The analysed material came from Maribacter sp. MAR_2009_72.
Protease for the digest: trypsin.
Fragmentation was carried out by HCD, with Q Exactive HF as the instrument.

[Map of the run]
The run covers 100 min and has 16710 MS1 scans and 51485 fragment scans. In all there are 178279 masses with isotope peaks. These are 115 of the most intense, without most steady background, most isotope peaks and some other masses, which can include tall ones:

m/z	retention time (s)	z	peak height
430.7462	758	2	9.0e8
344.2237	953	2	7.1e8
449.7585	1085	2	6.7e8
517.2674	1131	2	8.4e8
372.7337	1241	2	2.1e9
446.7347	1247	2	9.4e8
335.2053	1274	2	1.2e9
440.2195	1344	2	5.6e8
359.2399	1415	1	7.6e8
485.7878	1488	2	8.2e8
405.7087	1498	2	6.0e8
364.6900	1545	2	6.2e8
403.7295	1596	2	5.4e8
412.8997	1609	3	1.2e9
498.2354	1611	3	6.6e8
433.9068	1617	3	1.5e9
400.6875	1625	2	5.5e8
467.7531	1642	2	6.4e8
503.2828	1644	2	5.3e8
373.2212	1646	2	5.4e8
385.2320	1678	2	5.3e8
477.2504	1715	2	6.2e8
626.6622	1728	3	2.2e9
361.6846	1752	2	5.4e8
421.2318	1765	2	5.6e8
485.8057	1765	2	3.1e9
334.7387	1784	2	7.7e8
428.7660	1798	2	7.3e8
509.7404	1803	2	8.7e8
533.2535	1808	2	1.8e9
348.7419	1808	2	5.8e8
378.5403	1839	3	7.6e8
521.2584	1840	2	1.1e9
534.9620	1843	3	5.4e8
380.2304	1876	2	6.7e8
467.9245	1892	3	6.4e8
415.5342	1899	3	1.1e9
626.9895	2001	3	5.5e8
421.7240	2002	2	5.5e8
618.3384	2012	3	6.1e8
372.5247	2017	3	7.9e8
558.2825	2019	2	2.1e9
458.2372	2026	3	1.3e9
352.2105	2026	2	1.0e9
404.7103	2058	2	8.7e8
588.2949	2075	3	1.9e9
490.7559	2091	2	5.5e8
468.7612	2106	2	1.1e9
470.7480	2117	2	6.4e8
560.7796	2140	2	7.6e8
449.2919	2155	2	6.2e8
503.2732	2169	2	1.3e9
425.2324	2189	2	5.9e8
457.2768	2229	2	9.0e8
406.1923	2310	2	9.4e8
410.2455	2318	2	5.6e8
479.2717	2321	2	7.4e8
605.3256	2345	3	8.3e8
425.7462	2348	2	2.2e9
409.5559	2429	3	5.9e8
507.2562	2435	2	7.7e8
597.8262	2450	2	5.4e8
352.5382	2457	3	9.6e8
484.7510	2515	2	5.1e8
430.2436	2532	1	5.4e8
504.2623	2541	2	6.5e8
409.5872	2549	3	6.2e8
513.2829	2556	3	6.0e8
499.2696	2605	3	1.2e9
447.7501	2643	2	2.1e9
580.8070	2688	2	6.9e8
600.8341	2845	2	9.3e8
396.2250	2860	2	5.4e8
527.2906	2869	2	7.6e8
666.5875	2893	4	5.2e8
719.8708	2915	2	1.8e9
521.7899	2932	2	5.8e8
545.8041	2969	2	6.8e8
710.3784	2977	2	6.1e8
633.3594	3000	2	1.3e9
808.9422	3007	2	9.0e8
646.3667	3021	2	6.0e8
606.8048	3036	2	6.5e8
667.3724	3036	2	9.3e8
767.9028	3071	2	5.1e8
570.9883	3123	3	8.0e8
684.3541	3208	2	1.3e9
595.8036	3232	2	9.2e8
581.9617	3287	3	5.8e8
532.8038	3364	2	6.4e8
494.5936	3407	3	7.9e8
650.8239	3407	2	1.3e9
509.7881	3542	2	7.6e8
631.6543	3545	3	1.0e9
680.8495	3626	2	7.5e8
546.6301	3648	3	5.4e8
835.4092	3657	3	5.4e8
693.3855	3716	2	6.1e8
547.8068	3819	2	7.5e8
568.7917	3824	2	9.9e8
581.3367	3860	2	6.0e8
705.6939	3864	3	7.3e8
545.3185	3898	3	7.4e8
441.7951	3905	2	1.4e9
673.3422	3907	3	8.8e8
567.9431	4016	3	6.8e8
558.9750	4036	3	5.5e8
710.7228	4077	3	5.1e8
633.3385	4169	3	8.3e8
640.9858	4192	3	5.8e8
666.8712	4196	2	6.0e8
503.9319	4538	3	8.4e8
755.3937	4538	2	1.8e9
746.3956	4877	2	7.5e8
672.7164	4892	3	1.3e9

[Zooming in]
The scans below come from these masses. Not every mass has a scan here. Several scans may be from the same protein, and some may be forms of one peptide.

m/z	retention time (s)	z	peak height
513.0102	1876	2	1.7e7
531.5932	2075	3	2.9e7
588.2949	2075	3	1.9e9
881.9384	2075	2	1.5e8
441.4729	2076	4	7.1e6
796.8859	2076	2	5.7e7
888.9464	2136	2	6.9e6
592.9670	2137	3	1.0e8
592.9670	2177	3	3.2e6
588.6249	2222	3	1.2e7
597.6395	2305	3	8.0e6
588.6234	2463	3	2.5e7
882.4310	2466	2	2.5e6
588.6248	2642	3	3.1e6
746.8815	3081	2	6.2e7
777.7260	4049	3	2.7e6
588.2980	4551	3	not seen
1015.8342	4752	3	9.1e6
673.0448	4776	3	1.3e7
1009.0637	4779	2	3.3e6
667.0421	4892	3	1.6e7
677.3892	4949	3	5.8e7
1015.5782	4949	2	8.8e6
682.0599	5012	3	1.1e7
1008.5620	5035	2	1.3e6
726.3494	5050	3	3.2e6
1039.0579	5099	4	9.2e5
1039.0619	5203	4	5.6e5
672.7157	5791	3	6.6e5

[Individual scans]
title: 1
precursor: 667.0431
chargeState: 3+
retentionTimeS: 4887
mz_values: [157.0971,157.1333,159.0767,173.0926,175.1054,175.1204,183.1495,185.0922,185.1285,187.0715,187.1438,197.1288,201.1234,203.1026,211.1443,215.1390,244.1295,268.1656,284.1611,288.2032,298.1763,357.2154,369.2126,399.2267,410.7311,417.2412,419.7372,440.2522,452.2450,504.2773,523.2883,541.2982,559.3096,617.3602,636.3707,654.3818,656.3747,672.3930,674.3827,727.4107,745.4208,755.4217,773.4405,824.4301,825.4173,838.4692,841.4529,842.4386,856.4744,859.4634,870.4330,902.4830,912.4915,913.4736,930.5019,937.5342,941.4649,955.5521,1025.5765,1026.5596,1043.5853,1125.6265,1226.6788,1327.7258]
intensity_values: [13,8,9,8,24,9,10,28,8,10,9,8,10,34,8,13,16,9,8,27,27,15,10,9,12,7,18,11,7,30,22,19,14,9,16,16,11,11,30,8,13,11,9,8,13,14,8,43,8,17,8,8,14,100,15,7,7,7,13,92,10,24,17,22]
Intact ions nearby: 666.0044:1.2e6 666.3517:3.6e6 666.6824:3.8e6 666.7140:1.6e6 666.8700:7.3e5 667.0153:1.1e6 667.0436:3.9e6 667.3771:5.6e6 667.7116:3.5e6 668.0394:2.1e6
Assignments: no ion series assigned
Leading candidate: unknown

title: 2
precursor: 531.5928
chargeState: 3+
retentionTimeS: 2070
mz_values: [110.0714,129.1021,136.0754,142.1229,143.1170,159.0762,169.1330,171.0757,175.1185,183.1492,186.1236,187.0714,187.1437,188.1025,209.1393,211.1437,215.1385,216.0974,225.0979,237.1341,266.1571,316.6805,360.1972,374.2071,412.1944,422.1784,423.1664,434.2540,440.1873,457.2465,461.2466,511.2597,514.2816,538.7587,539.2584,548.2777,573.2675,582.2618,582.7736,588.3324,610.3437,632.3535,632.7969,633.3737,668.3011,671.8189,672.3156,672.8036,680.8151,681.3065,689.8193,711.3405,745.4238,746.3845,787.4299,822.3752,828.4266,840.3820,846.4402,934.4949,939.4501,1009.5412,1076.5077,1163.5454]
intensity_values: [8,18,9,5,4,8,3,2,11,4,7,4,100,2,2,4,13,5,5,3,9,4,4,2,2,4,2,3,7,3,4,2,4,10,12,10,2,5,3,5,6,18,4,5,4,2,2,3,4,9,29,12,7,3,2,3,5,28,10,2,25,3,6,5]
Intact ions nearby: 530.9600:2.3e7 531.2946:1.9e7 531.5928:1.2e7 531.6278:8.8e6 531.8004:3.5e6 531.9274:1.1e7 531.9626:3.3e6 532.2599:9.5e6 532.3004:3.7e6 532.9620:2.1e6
Assignments:
- 175.12: y1
- 360.20: y3
- 461.25: y4
- 548.28: y5
- 711.34: y6
- 840.38: y7
- 939.45: y8
- 1076.51: y9
- 538.76: y9^2+
- 1163.55: y10
- 632.80: y11^2+
- 689.82: y12^2+
- 215.14: b2
- 822.38: y7-18
- 573.27: y10-18^2+
- 680.82: y12-18^2+
- 681.31: y12-17^2+
- 187.14: a2
- 188.10: int(NT-28)
- 209.14: int(HV-28)
- 216.10: int(NT)
- 225.10: int(SH)
- 237.13: int(HV)
- 440.19: int(NTSH)
- 110.07: imm H
- 136.08: imm Y
- 539.26: y9^2+ iso1
Leading candidate: TINTSHVEYSTANR (0.99)

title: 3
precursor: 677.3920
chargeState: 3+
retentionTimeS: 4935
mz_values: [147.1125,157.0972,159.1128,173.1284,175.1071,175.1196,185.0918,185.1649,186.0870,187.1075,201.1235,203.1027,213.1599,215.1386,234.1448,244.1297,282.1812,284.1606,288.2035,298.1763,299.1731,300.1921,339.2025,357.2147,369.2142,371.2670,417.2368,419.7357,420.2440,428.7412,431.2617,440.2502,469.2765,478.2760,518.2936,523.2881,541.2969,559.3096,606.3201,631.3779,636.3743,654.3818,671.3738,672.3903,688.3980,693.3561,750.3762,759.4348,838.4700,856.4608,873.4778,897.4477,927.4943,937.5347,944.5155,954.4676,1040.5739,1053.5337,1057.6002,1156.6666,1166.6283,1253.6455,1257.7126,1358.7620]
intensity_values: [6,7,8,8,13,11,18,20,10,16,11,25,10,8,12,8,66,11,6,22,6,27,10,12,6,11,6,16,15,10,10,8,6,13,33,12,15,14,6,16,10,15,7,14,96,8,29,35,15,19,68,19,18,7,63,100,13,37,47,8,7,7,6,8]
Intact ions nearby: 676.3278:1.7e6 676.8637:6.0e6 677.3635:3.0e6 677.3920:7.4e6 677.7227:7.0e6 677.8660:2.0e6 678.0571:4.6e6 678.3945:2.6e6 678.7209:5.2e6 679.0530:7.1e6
Assignments:
- 175.12: y1
- 288.20: y2
- 431.26: y3
- 518.29: y4
- 631.38: y5
- 688.40: y6
- 759.43: y7
- 873.48: y8
- 944.52: y9
- 1057.60: y10
- 1156.67: y11
- 1257.71: y12
- 1358.76: y13
- 203.10: b2
- 417.24: b4
- 559.31: b6
- 672.39: b7
- 927.49: y9-17
- 1040.57: y10-17
- 185.09: b2-18
- 298.18: b3-18
- 541.30: b6-18
- 654.38: b7-18
- 175.11: a2
- 173.13: int(TV-28)
- 185.16: int(VL-28)
- 186.09: int(AN)
- 201.12: int(TV)
- 213.16: int(VL)
- 215.14: int(TL)
- 244.13: int(TAA)
- 299.17: int(LAN)
- 357.21: int(LTAA)
Leading candidate: TTLTAAITTVLANAGLSE[Methyl]LR (0.90)

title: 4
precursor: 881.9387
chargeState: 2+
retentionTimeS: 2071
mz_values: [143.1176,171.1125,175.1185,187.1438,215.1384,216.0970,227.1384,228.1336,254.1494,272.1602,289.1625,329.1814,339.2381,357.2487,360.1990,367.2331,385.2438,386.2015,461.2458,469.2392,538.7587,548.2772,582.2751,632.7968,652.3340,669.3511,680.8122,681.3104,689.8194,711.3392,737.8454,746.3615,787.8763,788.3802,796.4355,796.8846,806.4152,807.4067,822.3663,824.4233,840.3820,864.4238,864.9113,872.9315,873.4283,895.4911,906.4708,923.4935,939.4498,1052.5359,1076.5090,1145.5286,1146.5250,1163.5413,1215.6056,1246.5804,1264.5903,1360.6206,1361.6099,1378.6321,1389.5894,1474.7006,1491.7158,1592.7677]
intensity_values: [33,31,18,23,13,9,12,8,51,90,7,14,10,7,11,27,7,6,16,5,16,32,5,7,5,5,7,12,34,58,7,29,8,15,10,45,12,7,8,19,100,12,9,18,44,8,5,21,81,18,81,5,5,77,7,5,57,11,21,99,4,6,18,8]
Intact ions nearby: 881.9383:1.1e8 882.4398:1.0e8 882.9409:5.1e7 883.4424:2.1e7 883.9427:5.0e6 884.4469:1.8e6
Against scan 2, this peptide measures about 170.11 Da heavier. The two peak together, so the shorter may have broken off the longer in the ion source. Shared peaks include scan 2's y6, y7, y8, y9, y9^2+, y10, y11^2+ and y12^2+. Moved by the same mass: scan 2's b2 to 385.24 (b4 here).
Assignments:
- 175.12: y1
- 289.16: y2
- 360.20: y3
- 461.25: y4
- 548.28: y5
- 711.34: y6
- 840.38: y7
- 939.45: y8
- 1076.51: y9
- 538.76: y9^2+
- 1163.54: y10
- 582.28: y10^2+
- 1264.59: y11
- 632.80: y11^2+
- 1378.63: y12
- 689.82: y12^2+
- 1491.72: y13
- 746.36: y13^2+
- 1592.77: y14
- 796.88: y14^2+
- 171.11: b2
- 272.16: b3
- 385.24: b4
- 824.42: b8
- 923.49: b9
- 1052.54: b10
- 1215.61: b11
- 822.37: y7-18
- 1145.53: y10-18
- 1146.53: y10-17
- 1246.58: y11-18
- 1360.62: y12-18
- 1361.61: y12-17
- 680.81: y12-18^2+
- 681.31: y12-17^2+
- 737.85: y13-17^2+
- 787.88: y14-18^2+
- 254.15: b3-18
- 367.23: b4-18
- 669.35: b7-18
- 806.42: b8-18
- 906.47: b9-17
- 143.12: a2
- 357.25: a4
- 872.93: precursor-18^2+
- 873.43: precursor-17^2+
- 187.14: int(IT-28)
- 215.14: int(IT)
- 216.10: int(NT)
- 228.13: int(IN)
- 329.18: int(TIN)
Leading candidate: GITINTSHVEYSTANR (0.99)

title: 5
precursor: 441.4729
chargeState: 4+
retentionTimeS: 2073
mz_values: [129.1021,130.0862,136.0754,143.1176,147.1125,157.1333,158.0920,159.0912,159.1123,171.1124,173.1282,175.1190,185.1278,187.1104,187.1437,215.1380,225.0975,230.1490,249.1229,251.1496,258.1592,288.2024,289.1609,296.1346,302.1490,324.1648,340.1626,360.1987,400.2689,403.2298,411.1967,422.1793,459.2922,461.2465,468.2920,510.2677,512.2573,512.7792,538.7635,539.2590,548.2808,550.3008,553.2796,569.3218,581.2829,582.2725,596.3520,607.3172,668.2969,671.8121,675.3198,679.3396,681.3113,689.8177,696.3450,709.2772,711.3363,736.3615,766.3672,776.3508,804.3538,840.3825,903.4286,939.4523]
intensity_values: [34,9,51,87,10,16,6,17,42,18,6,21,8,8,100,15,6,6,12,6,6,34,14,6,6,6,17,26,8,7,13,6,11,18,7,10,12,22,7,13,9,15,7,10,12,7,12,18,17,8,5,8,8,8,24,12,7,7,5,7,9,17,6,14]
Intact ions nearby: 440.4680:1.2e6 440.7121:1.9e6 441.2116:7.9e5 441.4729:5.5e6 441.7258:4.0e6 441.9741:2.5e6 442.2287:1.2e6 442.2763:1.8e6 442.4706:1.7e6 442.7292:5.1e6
Same neutral mass as scan 4, in a different charge state and at about the same time. Recurring here: scan 4's y4, y5, y6, y7, y8, y9^2+, y10^2+ and y12^2+.
Assignments:
- 175.12: y1
- 289.16: y2
- 360.20: y3
- 461.25: y4
- 548.28: y5
- 711.34: y6
- 840.38: y7
- 939.45: y8
- 538.76: y9^2+
- 582.27: y10^2+
- 689.82: y12^2+
- 171.11: b2
- 158.09: y1-17
- 681.31: y12-17^2+
- 143.12: a2
- 136.08: imm Y
Leading candidate: GITINTSHVEYSTANR (0.99)
Probably co-isolated: SVWVSAHP, 2+, precursor 441.73. Ions: y3 324.16, y4 411.20, y5 510.27, y6 696.35

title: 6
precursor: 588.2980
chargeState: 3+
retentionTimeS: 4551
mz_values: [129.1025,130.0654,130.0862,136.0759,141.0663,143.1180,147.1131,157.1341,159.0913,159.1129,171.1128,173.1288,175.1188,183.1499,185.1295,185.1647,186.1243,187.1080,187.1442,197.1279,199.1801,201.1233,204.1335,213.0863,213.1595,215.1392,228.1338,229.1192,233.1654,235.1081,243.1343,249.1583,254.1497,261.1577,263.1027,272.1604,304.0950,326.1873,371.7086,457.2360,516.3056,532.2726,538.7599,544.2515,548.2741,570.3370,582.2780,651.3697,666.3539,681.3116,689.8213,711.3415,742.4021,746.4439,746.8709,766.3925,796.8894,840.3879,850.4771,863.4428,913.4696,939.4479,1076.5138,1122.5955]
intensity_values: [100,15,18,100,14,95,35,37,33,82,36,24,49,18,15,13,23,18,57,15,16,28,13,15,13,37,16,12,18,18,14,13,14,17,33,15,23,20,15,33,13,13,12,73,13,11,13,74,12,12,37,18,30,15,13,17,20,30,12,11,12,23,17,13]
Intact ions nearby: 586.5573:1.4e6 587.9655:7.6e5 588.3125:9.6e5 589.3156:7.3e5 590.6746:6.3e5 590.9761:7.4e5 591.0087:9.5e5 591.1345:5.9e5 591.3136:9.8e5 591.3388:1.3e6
The same neutral mass as scan 4, in a different charge state, but 41 min later. Recurring here: that scan's y6, y7, y8, y9, y9^2+, y10^2+, y12^2+ and y14^2+.
Assignments:
- 175.12: y1
- 548.27: y5
- 711.34: y6
- 840.39: y7
- 939.45: y8
- 1076.51: y9
- 538.76: y9^2+
- 582.28: y10^2+
- 689.82: y12^2+
- 796.89: y14^2+
- 171.11: b2
- 272.16: b3
- 681.31: y12-17^2+
- 254.15: b3-18
- 143.12: a2
- 136.08: imm Y
Leading candidate: GITINTSHVEYSTANR (0.99)

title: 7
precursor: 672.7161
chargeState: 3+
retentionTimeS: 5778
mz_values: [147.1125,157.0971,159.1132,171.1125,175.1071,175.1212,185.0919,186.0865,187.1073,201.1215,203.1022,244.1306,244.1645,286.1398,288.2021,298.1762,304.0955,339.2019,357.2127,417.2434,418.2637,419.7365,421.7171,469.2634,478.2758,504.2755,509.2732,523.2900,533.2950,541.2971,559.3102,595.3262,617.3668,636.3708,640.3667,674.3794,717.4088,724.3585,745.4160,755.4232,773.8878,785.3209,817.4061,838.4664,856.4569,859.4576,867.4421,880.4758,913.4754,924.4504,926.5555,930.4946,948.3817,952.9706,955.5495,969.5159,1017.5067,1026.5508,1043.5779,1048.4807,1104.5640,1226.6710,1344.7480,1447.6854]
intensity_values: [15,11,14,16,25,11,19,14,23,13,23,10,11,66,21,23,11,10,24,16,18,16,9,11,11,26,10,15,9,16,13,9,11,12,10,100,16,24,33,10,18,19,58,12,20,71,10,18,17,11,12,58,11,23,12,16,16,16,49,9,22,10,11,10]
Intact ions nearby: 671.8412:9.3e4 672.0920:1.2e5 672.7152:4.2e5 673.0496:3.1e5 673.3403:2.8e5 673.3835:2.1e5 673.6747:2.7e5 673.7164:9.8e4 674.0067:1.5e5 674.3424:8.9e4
Relative to scan 3, this peptide measures about 14.03 Da lighter. Recurring here: scan 3's b2, b6, y1 and y2. Shifted by that mass: scan 3's y3 to 417.24, y4 to 504.28, y6 to 674.38, y7 to 745.42, y8 to 859.46.
Assignments:
- 175.12: y1
- 288.20: y2
- 417.24: y3
- 504.28: y4
- 617.37: y5
- 674.38: y6
- 745.42: y7
- 859.46: y8
- 930.49: y9
- 1043.58: y10
- 1344.75: y13
- 203.10: b2
- 559.31: b6
- 244.13: y4-17^2+
- 421.72: y8-17^2+
- 913.48: y9-17
- 1026.55: y10-17
- 1226.67: y12-17
- 185.09: b2-18
- 298.18: b3-18
- 541.30: b6-18
- 755.42: b8-18
- 955.55: b10-18
- 175.11: a2
- 186.09: int(AN)
- 201.12: int(TV)
- 357.21: int(LTAA)
Leading candidate: TTLTAAITTVLANAGLSELR (0.99)
Probably co-isolated: LGDVSVDDLSHYAIDGTIK, 3+, precursor 673.34. Ions: y1 147.11, b2 171.11, b3 286.14, y4 418.26, y7 717.41, y8 880.48, y10 1104.56

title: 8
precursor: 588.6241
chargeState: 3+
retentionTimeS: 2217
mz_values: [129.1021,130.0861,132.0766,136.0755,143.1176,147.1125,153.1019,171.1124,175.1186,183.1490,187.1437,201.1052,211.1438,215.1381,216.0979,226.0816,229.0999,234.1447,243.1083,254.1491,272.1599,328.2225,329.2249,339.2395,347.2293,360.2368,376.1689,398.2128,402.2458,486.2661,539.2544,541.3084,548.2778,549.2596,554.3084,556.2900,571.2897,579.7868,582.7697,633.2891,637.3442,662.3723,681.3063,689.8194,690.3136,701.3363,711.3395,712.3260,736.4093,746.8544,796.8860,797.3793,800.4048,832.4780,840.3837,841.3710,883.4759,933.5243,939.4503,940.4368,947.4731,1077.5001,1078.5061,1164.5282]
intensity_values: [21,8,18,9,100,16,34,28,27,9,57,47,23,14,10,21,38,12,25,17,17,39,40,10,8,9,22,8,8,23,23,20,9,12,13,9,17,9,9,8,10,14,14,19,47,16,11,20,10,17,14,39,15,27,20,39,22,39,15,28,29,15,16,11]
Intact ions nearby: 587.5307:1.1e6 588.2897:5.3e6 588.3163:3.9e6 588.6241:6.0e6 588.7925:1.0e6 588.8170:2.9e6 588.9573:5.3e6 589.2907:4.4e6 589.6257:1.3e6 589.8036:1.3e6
Relative to scan 6, the neutral mass is about 0.98 Da heavier. The peaks in common include scan 6's b2, b3 and y1. Shifted by that mass: scan 6's y5 to 549.26, y6 to 712.33, y7 to 841.37, y8 to 940.44, y9 to 1077.50.
Assignments:
- 175.12: y1
- 549.26: y5
- 712.33: y6
- 841.37: y7
- 940.44: y8
- 1077.50: y9
- 539.25: y9^2+
- 1164.53: y10
- 582.77: y10^2+
- 633.29: y11^2+
- 690.31: y12^2+
- 746.85: y13^2+
- 797.38: y14^2+
- 171.11: b2
- 272.16: b3
- 681.31: y12-18^2+
- 153.10: b2-18
- 254.15: b3-18
- 143.12: a2
- 328.22: int(ITI)
- 136.08: imm Y
- 1078.51: y9 iso1
Leading candidate: GITINTSHVEYSTAN[Deamidated]R (0.90)

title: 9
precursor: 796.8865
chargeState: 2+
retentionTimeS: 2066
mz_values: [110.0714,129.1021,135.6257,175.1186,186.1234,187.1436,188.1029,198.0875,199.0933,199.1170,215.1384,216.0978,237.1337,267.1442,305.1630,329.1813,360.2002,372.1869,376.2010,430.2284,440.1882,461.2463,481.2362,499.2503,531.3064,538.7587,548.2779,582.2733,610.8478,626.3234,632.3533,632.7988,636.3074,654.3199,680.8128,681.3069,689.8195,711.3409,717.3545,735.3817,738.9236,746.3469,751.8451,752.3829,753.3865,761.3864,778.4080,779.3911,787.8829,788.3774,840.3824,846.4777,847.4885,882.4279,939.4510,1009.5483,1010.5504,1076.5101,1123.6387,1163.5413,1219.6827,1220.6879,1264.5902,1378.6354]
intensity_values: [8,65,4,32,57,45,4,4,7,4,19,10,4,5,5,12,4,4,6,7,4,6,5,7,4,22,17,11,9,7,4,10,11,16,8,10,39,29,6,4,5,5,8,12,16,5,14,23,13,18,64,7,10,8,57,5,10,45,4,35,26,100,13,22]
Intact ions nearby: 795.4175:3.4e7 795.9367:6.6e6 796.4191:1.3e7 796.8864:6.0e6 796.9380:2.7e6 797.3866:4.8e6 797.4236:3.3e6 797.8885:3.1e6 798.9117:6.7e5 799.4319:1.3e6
Same neutral mass as scan 2, at another charge and at about the same time. Shared peaks include that scan's y6, y7, y8, y9, y9^2+, y10, y11^2+ and y12^2+.
Assignments:
- 175.12: y1
- 360.20: y3
- 461.25: y4
- 548.28: y5
- 711.34: y6
- 840.38: y7
- 939.45: y8
- 1076.51: y9
- 538.76: y9^2+
- 1163.54: y10
- 582.27: y10^2+
- 1264.59: y11
- 632.80: y11^2+
- 1378.64: y12
- 689.82: y12^2+
- 215.14: b2
- 329.18: b3
- 430.23: b4
- 654.32: b6
- 753.39: b7
- 882.43: b8
- 680.81: y12-18^2+
- 681.31: y12-17^2+
- 499.25: b5-18
- 636.31: b6-18
- 735.38: b7-18
- 187.14: a2
- 626.32: a6
- 787.88: precursor-18^2+
- 788.38: precursor-17^2+
- 188.10: int(NT-28)
- 198.09: int(NT-18)
- 216.10: int(NT)
- 237.13: int(HV)
- 440.19: int(NTSH)
- 110.07: imm H
Leading candidate: TINTSHVEYSTANR (0.99)

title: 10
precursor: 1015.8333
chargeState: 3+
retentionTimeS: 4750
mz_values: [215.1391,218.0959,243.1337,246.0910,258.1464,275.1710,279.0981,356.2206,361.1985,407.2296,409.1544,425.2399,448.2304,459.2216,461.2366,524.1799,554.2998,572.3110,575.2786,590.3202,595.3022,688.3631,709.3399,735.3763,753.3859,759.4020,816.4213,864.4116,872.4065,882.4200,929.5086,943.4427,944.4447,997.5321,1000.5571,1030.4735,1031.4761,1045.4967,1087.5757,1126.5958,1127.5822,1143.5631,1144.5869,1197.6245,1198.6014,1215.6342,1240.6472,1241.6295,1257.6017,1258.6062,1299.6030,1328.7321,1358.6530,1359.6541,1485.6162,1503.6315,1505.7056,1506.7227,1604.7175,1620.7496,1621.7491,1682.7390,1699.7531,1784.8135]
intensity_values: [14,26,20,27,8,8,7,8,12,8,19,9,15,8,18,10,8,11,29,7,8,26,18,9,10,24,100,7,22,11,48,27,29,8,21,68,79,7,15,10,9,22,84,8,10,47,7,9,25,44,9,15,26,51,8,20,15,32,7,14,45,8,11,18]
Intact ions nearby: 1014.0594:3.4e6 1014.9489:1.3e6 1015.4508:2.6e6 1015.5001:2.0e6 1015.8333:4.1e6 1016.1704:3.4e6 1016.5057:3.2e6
Assignments:
- 275.17: y2
- 461.24: y4
- 575.28: y5
- 688.36: y6
- 759.40: y7
- 816.42: y8
- 929.51: y9
- 1000.56: y10
- 1087.58: y11
- 1144.59: y12
- 243.13: b2
- 356.22: b3
- 590.32: b5
- 753.39: b6
- 882.42: b7
- 1045.50: b8
- 1503.63: b13
- 1699.75: b15
- 258.15: y2-17
- 1126.60: y12-18
- 1127.58: y12-17
- 425.24: b4-18
- 572.31: b5-18
- 735.38: b6-18
- 864.41: b7-18
- 1485.62: b13-18
- 1682.74: b15-17
- 215.14: a2
- 279.10: int(YD)
Leading candidate: ELLSFYEYDGDNGPVISGSALGALNGEQK selected as M+2 (0.90)

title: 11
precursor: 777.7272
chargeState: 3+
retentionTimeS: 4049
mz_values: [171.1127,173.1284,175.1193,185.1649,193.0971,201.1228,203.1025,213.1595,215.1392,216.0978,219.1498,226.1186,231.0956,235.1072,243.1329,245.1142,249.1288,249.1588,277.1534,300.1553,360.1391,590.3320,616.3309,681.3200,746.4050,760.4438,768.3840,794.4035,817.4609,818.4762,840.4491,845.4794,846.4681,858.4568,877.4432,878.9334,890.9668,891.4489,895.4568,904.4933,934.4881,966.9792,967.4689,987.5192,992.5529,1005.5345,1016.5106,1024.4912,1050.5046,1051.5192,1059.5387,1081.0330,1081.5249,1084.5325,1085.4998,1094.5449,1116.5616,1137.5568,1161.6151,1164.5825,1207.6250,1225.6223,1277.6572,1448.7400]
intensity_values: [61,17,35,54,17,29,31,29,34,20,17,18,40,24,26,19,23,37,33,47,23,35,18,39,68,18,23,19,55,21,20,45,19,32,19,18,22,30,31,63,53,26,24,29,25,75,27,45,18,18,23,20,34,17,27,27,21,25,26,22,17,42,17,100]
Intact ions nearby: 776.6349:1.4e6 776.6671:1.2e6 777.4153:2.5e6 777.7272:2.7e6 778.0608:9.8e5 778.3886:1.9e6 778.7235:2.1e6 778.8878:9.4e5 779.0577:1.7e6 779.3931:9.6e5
Assignments:
- 175.12: y1
- 746.41: y6
- 845.48: y7
- 992.55: y8
- 1448.74: y13
- 895.46: y16^2+
- 966.98: y17^2+
- 1016.51: y18^2+
- 1081.03: y19^2+
- 1116.56: y20^2+
- 171.11: b2
- 300.16: b3
- 1051.52: b10
Leading candidate: VAEVE[Methyl]FGHPASNSFVSELLER (0.90)

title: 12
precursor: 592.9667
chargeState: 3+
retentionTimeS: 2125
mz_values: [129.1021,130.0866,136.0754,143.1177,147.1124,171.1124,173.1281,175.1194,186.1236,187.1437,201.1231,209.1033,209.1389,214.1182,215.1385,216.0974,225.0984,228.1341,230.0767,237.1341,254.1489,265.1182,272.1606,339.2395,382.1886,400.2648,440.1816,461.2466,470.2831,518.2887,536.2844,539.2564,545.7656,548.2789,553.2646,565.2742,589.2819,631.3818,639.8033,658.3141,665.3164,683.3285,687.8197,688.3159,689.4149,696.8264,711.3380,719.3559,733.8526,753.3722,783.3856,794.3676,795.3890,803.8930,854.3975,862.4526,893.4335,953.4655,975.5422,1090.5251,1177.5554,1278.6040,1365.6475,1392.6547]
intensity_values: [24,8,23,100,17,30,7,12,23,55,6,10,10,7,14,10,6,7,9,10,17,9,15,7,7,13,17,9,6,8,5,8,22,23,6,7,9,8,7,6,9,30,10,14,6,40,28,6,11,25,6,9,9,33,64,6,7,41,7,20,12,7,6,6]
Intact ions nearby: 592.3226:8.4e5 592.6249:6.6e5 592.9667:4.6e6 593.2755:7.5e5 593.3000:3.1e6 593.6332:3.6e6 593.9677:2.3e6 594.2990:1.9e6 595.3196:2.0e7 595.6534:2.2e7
Against scan 6, the neutral mass is about 14.01 Da heavier. Shared peaks include that scan's b2, b3, y1, y5 and y6. Shifted by that mass, divided by the ion's charge: scan 6's y7 to 854.40, y8 to 953.47, y9 to 1090.53, y9^2+ to 545.77, y10^2+ to 589.28.
Assignments:
- 175.12: y1
- 461.25: y4
- 548.28: y5
- 711.34: y6
- 854.40: y7
- 953.47: y8
- 1090.53: y9
- 545.77: y9^2+
- 1177.56: y10
- 589.28: y10^2+
- 1278.60: y11
- 639.80: y11^2+
- 1392.65: y12
- 696.83: y12^2+
- 753.37: y13^2+
- 803.89: y14^2+
- 171.11: b2
- 272.16: b3
- 687.82: y12-18^2+
- 688.32: y12-17^2+
- 254.15: b3-18
- 143.12: a2
- 187.14: int(IT-28)
- 209.14: int(HV-28)
- 215.14: int(IT)
- 216.10: int(NT)
- 225.10: int(SH)
- 228.13: int(IN)
- 237.13: int(HV)
- 136.08: imm Y
Leading candidate: GITINTSHVE[Methyl]YSTANR (0.90)

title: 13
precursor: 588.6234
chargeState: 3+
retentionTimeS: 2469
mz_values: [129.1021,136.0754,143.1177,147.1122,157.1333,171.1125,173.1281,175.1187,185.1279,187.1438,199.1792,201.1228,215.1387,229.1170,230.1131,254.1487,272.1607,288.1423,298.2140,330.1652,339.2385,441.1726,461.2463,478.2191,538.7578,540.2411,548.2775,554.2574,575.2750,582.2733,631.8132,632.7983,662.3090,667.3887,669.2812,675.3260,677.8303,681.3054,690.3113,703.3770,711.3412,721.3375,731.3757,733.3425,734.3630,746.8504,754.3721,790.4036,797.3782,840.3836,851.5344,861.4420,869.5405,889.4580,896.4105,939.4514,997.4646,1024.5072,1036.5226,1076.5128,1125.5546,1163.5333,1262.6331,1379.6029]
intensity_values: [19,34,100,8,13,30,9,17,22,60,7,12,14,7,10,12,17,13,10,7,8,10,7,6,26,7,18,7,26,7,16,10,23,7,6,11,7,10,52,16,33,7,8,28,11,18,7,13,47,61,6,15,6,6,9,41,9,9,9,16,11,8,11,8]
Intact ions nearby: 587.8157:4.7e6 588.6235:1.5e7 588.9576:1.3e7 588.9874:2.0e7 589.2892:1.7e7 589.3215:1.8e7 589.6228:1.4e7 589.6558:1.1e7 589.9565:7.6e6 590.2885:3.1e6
The same precursor as scan 8, but 4 min later. A modification may sit on another residue here, which would move the fragments between the two sites. Shared peaks include that scan's b2, b3, y1, y12^2+, y13^2+ and y14^2+.
Assignments:
- 175.12: y1
- 461.25: y4
- 548.28: y5
- 711.34: y6
- 840.38: y7
- 939.45: y8
- 1076.51: y9
- 538.76: y9^2+
- 1163.53: y10
- 582.27: y10^2+
- 632.80: y11^2+
- 690.31: y12^2+
- 746.85: y13^2+
- 797.38: y14^2+
- 171.11: b2
- 272.16: b3
- 681.31: y12-18^2+
- 254.15: b3-18
- 143.12: a2
- 187.14: int(IT-28)
- 201.12: int(IN[Deamidated]-28)
- 215.14: int(IT)
- 229.12: int(IN[Deamidated])
- 330.17: int(TIN[Deamidated])
- 441.17: int(N[Deamidated]TSH)
- 136.08: imm Y
Leading candidate: GITIN[Deamidated]TSHVEYSTANR (0.99)

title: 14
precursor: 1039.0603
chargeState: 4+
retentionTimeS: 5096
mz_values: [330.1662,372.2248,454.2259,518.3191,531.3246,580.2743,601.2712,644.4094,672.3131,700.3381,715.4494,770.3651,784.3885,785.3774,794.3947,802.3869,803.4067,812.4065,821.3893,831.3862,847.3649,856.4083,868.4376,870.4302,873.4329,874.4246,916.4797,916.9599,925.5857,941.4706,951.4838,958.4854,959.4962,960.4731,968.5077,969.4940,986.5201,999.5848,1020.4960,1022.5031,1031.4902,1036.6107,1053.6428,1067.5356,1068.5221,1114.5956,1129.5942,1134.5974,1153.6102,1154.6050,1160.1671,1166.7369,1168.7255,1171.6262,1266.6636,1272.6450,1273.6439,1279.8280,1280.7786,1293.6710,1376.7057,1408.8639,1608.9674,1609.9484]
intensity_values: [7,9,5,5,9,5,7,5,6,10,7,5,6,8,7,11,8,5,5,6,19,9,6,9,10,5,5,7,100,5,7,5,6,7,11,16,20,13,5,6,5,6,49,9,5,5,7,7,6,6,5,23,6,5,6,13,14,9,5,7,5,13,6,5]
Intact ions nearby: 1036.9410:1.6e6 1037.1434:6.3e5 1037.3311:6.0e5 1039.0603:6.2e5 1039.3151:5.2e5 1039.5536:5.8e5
Assignments:
- 531.32: y5
- 644.41: y6
- 715.45: y7
- 925.59: y9
- 1053.64: y10
- 1166.74: y11
- 1279.83: y12
- 1408.86: y13
- 1608.97: y15
- 1160.17: y22^2+
- 802.39: b8
- 873.43: b9
- 986.52: b10
- 1036.61: y10-17
- 518.32: y10-18^2+
- 784.39: b8-18
- 785.38: b8-17
- 856.41: b9-17
- 968.51: b10-18
- 969.49: b10-17
- 330.17: int(TVE)
Leading candidate: TTDVTGNIALPSGVEMVM[Oxidation]PGDNLTITVELIQPIALSVGLR selected as M+2 (0.45); else TTDVTGNIALPSGVEM[Oxidation]VMPGDNLTITVELIQPIALSVGLR selected as M+2 (0.40)
Too few site-determining ions to place the modification firmly.

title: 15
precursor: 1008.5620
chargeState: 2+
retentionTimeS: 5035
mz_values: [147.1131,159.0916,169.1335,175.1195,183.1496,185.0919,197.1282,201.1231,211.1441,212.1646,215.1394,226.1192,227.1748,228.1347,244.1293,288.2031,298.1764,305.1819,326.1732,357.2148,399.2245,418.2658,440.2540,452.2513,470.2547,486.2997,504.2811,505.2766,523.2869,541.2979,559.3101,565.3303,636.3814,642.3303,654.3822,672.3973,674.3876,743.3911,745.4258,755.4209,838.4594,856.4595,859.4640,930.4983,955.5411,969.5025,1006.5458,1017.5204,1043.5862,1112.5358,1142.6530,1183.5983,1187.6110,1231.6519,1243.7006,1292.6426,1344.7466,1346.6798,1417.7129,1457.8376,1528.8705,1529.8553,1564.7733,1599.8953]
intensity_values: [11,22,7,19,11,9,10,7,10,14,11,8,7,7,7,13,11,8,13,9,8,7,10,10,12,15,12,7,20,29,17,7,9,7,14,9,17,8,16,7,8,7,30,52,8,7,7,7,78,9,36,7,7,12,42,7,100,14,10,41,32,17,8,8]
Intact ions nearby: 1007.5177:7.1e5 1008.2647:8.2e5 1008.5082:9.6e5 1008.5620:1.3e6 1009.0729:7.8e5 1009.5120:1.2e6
Same neutral mass as scan 7, in a different charge state, but 12 min earlier. Recurring here: that scan's y2, y4, y6, y7, y8, y9, y10 and y13.
Assignments:
- 175.12: y1
- 288.20: y2
- 504.28: y4
- 674.39: y6
- 745.43: y7
- 859.46: y8
- 930.50: y9
- 1043.59: y10
- 1142.65: y11
- 1243.70: y12
- 1344.75: y13
- 1457.84: y14
- 1528.87: y15
- 559.31: b6
- 672.40: b7
- 1599.90: b17
- 185.09: b2-18
- 298.18: b3-18
- 399.22: b4-18
- 541.30: b6-18
- 654.38: b7-18
- 955.54: b10-18
- 197.13: int(TL-18)
- 201.12: int(TV)
- 215.14: int(TL)
- 226.12: int(TAA-18)
- 244.13: int(TAA)
- 357.21: int(LTAA)
Leading candidate: TTLTAAITTVLANAGLSELR (0.90)

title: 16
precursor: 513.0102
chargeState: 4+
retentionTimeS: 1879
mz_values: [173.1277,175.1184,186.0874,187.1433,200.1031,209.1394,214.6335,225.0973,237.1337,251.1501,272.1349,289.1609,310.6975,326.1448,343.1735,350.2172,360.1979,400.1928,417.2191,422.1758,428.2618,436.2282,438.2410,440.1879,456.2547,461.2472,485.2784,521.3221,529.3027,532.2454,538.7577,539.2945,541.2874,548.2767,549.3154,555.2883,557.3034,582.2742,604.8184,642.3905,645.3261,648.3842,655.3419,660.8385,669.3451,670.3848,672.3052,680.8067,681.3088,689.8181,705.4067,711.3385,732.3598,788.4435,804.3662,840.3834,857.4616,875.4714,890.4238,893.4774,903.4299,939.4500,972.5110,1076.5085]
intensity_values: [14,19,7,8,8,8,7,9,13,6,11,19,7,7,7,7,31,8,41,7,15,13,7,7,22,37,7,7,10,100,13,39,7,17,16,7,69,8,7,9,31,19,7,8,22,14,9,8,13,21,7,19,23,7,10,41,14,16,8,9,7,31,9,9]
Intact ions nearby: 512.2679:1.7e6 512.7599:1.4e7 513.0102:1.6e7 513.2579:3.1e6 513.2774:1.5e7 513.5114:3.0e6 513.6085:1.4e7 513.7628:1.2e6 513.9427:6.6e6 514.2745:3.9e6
Assignments:
- 175.12: y1
- 289.16: y2
- 360.20: y3
- 461.25: y4
- 548.28: y5
- 711.34: y6
- 840.38: y7
- 939.45: y8
- 1076.51: y9
- 538.76: y9^2+
- 582.27: y10^2+
- 689.82: y12^2+
- 343.17: b3
- 456.25: b4
- 557.30: b5
- 670.38: b6
- 972.51: b9
- 555.29: b10^2+
- 604.82: b11^2+
- 669.35: b12^2+
- 272.13: y2-17
- 680.81: y12-18^2+
- 681.31: y12-17^2+
- 326.14: b3-17
- 438.24: b4-18
- 539.29: b5-18
- 428.26: a4
- 642.39: a6
- 186.09: int(AN)
- 209.14: int(HV-28)
- 225.10: int(SH)
- 237.13: int(HV)
- 440.19: int(NTSH)
Leading candidate: ERGITINTSHVEYSTANR selected as M+1 (0.99)

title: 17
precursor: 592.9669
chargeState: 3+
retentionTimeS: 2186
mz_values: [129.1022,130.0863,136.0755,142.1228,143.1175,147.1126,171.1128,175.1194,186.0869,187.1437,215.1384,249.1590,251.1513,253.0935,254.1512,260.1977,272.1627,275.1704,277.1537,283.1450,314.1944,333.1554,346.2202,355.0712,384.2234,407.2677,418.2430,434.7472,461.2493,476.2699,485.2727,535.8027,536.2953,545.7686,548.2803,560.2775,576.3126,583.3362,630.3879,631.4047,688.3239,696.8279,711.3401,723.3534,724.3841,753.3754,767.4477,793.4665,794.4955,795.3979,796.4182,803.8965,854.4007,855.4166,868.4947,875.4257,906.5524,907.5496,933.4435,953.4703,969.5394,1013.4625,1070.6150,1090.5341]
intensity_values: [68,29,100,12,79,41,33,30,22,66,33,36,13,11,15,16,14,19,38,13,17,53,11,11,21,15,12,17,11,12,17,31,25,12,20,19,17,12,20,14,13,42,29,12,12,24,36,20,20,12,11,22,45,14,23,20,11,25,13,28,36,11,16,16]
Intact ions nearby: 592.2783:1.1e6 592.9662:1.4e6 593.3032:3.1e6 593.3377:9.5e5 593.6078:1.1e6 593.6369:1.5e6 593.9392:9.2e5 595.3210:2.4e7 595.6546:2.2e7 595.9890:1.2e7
Same precursor as scan 12. Recurring here: scan 12's y6, y7, y8, y9, y9^2+, y12^2+, y13^2+ and y14^2+.
Assignments:
- 175.12: y1
- 461.25: y4
- 548.28: y5
- 711.34: y6
- 854.40: y7
- 953.47: y8
- 1090.53: y9
- 545.77: y9^2+
- 696.83: y12^2+
- 753.38: y13^2+
- 803.90: y14^2+
- 171.11: b2
- 272.16: b3
- 688.32: y12-17^2+
- 254.15: b3-18
- 143.12: a2
- 136.08: imm Y
Leading candidate: GITINTSHVE[Methyl]YSTANR (0.90)

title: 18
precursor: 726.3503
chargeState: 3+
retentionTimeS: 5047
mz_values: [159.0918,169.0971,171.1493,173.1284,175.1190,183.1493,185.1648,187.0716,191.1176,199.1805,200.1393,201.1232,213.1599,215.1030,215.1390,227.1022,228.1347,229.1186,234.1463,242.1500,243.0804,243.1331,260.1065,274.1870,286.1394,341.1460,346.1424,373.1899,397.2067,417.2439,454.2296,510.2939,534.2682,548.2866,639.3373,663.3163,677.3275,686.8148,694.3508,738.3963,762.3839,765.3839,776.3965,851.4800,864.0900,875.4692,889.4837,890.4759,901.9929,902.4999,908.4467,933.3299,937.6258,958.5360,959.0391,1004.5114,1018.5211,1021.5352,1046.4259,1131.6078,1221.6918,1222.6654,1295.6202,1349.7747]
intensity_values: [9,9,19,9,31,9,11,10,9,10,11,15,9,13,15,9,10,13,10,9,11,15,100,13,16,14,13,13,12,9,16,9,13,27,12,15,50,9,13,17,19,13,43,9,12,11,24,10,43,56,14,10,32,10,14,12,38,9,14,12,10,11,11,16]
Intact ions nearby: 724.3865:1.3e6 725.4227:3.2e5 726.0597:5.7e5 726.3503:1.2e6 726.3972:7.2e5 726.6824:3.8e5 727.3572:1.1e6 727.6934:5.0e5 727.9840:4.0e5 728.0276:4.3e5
Assignments:
- 175.12: y1
- 274.19: y2
- 417.24: y3
- 548.29: y4
- 677.33: y5
- 776.40: y6
- 889.48: y7
- 1018.52: y8
- 1131.61: y9
- 215.10: b2
- 346.14: b3
- 1046.43: b9
Leading candidate: VDMVDDEELLELVEME[Methyl]VR (0.45); else VDMVDDEELIELVEME[Methyl]VR (0.45)
I/L variants: identical fragment masses.

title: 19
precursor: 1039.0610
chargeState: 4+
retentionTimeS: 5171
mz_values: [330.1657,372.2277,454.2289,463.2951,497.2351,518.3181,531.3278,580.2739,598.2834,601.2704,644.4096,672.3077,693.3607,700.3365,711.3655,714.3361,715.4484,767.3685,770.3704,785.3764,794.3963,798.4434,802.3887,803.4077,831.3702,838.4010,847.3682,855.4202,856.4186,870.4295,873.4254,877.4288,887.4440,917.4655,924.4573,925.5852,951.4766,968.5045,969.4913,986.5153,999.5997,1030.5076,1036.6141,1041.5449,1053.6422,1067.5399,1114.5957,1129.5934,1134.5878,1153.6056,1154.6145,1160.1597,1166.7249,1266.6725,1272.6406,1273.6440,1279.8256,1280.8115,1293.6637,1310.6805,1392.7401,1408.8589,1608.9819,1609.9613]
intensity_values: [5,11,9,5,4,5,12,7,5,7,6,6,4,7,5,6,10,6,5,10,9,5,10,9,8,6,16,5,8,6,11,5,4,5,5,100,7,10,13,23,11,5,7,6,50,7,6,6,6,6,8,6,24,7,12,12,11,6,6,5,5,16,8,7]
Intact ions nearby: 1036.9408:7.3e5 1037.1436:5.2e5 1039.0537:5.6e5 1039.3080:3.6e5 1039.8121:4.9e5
Assignments:
- 531.33: y5
- 644.41: y6
- 715.45: y7
- 925.59: y9
- 463.30: y9^2+
- 1053.64: y10
- 1166.72: y11
- 1279.83: y12
- 1408.86: y13
- 1608.98: y15
- 1160.16: y22^2+
- 802.39: b8
- 873.43: b9
- 986.52: b10
- 1036.61: y10-17
- 518.32: y10-18^2+
- 785.38: b8-17
- 855.42: b9-18
- 856.42: b9-17
- 968.50: b10-18
- 969.49: b10-17
- 330.17: int(TVE)
- 497.24: int(PGDNL)
- 598.28: int(PGDNLT)
Leading candidate: TTDVTGNIALPSGVEMVM[Oxidation]PGDNLTITVELIQPIALSVGLR selected as M+2 (0.45); else TTDVTGNIALPSGVEM[Oxidation]VMPGDNLTITVELIQPIALSVGLR selected as M+2 (0.45)
Too few site-determining ions to place the modification firmly.

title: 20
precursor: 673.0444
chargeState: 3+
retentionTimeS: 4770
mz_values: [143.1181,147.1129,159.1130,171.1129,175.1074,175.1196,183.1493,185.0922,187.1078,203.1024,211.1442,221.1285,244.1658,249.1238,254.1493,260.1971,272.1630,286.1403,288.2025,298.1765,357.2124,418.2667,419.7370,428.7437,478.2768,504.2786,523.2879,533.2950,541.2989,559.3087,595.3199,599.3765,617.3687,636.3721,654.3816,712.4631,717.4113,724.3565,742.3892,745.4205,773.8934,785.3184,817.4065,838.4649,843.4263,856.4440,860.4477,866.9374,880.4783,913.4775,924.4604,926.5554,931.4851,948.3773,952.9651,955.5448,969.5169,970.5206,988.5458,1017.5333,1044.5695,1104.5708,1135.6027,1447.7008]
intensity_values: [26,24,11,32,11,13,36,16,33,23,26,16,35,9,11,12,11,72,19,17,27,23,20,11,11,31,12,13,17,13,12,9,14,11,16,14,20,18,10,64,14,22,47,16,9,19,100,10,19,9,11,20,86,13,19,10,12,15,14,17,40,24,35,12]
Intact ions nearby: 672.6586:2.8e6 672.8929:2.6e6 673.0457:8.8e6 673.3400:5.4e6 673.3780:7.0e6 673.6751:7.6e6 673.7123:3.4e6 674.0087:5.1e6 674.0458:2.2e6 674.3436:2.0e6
Compared with scan 7, the neutral mass is about 0.98 Da heavier. Recurring here: that scan's b2, b6, y1, y2, y4 and y7. Shifted by that mass: scan 7's y8 to 860.45, y9 to 931.49, y10 to 1044.57.
Assignments:
- 175.12: y1
- 288.20: y2
- 504.28: y4
- 745.42: y7
- 860.45: y8
- 931.49: y9
- 1044.57: y10
- 203.10: b2
- 559.31: b6
- 843.43: y8-17
- 913.48: y9-18
- 185.09: b2-18
- 298.18: b3-18
- 541.30: b6-18
- 654.38: b7-18
- 955.54: b10-18
- 175.11: a2
- 357.21: int(LTAA)
Leading candidate: TTLTAAITTVLAN[Deamidated]AGLSELR (0.99)

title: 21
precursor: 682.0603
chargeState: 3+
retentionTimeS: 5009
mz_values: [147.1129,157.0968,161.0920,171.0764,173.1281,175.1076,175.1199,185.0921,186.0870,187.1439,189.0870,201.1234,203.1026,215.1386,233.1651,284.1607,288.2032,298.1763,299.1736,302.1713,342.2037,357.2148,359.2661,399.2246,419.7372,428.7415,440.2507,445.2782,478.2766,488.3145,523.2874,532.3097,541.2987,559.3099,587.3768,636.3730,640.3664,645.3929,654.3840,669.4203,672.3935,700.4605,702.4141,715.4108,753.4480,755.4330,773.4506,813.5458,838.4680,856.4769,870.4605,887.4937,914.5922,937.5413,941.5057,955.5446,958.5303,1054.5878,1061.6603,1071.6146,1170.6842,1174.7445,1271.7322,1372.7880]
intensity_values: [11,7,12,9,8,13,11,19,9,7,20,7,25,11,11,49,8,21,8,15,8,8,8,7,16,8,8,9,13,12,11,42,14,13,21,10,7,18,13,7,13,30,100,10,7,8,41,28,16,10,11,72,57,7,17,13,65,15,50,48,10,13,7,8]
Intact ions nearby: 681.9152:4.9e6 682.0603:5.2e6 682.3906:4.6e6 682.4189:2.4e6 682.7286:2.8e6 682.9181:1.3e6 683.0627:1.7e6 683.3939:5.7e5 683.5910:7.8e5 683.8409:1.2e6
Against scan 3, the neutral mass is about 14.00 Da heavier. The peaks in common include scan 3's b2, b6 and b7. Shifted by that mass: that scan's y3 to 445.28, y4 to 532.31, y5 to 645.39, y6 to 702.41, y8 to 887.49.
Assignments:
- 445.28: y3
- 532.31: y4
- 645.39: y5
- 702.41: y6
- 887.49: y8
- 958.53: y9
- 1071.61: y10
- 1170.68: y11
- 636.37: y12^2+
- 1372.79: y13
- 203.10: b2
- 559.31: b6
- 672.39: b7
- 773.45: b8
- 1271.73: b13
- 870.46: y8-17
- 941.51: y9-17
- 1054.59: y10-17
- 185.09: b2-18
- 298.18: b3-18
- 399.22: b4-18
- 541.30: b6-18
- 654.38: b7-18
- 755.43: b8-18
- 856.48: b9-18
- 955.54: b10-18
- 175.11: a2
- 173.13: int(TV-28)
- 186.09: int(AN)
- 187.14: int(TL-28)
- 201.12: int(TV)
- 215.14: int(TL)
- 284.16: int(TTV-18)
- 299.17: int(LAN)
- 302.17: int(TTV)
- 357.21: int(LTAA)
Leading candidate: TTLTAAITTVLANAGLSE[Methyl]LR[Methyl] (0.90)

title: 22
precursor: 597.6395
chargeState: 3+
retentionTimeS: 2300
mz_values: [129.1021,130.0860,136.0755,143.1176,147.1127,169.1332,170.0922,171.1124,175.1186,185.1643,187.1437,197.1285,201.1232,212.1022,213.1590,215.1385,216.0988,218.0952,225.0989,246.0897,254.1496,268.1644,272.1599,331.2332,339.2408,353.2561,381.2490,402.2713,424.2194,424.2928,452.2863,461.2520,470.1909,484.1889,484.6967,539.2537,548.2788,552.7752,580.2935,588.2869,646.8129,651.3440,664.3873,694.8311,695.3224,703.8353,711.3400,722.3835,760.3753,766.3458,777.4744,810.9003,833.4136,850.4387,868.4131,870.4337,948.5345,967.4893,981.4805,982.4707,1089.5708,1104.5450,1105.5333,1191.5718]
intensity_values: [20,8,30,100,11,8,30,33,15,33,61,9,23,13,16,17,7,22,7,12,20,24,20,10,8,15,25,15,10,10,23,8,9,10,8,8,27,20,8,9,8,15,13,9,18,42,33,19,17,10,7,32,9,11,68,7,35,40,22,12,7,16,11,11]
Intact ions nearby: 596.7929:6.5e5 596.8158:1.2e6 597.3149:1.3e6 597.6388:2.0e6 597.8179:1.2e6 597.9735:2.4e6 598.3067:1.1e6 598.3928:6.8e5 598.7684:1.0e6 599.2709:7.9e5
Assignments: no ion series assigned
Leading candidate: no reliable match

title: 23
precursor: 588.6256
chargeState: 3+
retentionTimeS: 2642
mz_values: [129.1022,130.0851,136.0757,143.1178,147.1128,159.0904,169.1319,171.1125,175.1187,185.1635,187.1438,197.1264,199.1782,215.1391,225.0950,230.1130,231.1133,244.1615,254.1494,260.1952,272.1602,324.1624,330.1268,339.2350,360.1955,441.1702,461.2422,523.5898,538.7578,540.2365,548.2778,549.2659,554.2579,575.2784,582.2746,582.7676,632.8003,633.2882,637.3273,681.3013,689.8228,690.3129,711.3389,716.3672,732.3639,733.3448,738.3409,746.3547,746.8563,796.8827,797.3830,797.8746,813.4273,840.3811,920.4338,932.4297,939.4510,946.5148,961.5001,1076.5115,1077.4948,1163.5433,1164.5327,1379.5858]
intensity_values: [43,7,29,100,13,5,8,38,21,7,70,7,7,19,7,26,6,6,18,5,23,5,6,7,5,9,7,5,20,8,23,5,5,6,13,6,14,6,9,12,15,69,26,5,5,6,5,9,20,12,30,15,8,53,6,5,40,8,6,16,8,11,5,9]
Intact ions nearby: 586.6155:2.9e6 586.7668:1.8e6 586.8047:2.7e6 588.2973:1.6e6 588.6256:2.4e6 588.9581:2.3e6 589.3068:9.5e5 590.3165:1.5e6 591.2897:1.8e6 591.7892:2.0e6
Same precursor as scan 8, but 7 min later. A modification may sit on another residue here, which would move the fragments between the two sites. Recurring here: that scan's b2, b3, y1, y12^2+, y13^2+ and y14^2+.
Assignments:
- 175.12: y1
- 360.20: y3
- 461.24: y4
- 548.28: y5
- 711.34: y6
- 840.38: y7
- 939.45: y8
- 1076.51: y9
- 538.76: y9^2+
- 1163.54: y10
- 582.27: y10^2+
- 632.80: y11^2+
- 690.31: y12^2+
- 746.86: y13^2+
- 797.38: y14^2+
- 171.11: b2
- 272.16: b3
- 681.30: y12-18^2+
- 254.15: b3-18
- 143.12: a2
- 244.16: a3
- 187.14: int(IT-28)
- 197.13: int(IT-18)
- 215.14: int(IT)
- 441.17: int(N[Deamidated]TSH)
- 136.08: imm Y
Leading candidate: GITIN[Deamidated]TSHVEYSTANR (0.90); else GITINTSHVEYSTANR selected as M+1 (0.05)
The 1 Da shift has two readings: isotope or deamidation.

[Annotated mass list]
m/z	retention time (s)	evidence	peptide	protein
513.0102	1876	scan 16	ERGITINTSHVEYSTANR selected as M+1	tuf
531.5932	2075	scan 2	TINTSHVEYSTANR	tuf
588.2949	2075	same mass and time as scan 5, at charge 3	GITINTSHVEYSTANR	tuf
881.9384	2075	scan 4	GITINTSHVEYSTANR	tuf
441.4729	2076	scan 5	GITINTSHVEYSTANR	tuf
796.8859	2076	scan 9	TINTSHVEYSTANR	tuf
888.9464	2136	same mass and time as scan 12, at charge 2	GITINTSHVE[Methyl]YSTANR	tuf
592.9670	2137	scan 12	GITINTSHVE[Methyl]YSTANR	tuf
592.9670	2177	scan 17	GITINTSHVE[Methyl]YSTANR	tuf
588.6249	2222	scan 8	GITINTSHVEYSTAN[Deamidated]R	tuf
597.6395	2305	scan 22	unknown	-
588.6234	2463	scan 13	GITIN[Deamidated]TSHVEYSTANR	tuf
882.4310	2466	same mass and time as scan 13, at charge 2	GITIN[Deamidated]TSHVEYSTANR	tuf
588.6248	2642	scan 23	GITIN[Deamidated]TSHVEYSTANR	tuf
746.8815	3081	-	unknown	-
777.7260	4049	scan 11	VAEVE[Methyl]FGHPASNSFVSELLER	-
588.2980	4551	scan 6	GITINTSHVEYSTANR	tuf
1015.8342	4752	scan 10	ELLSFYEYDGDNGPVISGSALGALNGEQK selected as M+2	a variant or close relative of tuf
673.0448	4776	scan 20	TTLTAAITTVLAN[Deamidated]AGLSELR	tuf
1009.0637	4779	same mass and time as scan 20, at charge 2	TTLTAAITTVLAN[Deamidated]AGLSELR	tuf
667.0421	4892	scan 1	unknown	-
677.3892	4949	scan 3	TTLTAAITTVLANAGLSE[Methyl]LR	tuf
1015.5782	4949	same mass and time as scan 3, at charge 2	TTLTAAITTVLANAGLSE[Methyl]LR	tuf
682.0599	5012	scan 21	TTLTAAITTVLANAGLSE[Methyl]LR[Methyl]	tuf
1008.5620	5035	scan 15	TTLTAAITTVLANAGLSELR	tuf
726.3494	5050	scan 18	VDMVDDEELLELVEME[Methyl]VR (I or L uncertain)	a variant or close relative of tuf
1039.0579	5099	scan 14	TTDVTGNIALPSGVEMVM[Oxidation]PGDNLTITVELIQPIALSVGLR selected as M+2 (site uncertain)	a variant or close relative of tuf
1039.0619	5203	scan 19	TTDVTGNIALPSGVEMVM[Oxidation]PGDNLTITVELIQPIALSVGLR selected as M+2 (site uncertain)	a variant or close relative of tuf
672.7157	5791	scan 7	TTLTAAITTVLANAGLSELR	tuf

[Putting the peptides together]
- Scans 2, 3, 4, 5, 6, 7, 8, 9, 10, 12, 13, 14, 15, 16, 17, 18, 19, 20, 21 and 23: 7 peptides of Elongation factor Tu (tuf, A0A1H4J9K4, Maribacter dokdonensis) or of its close relatives.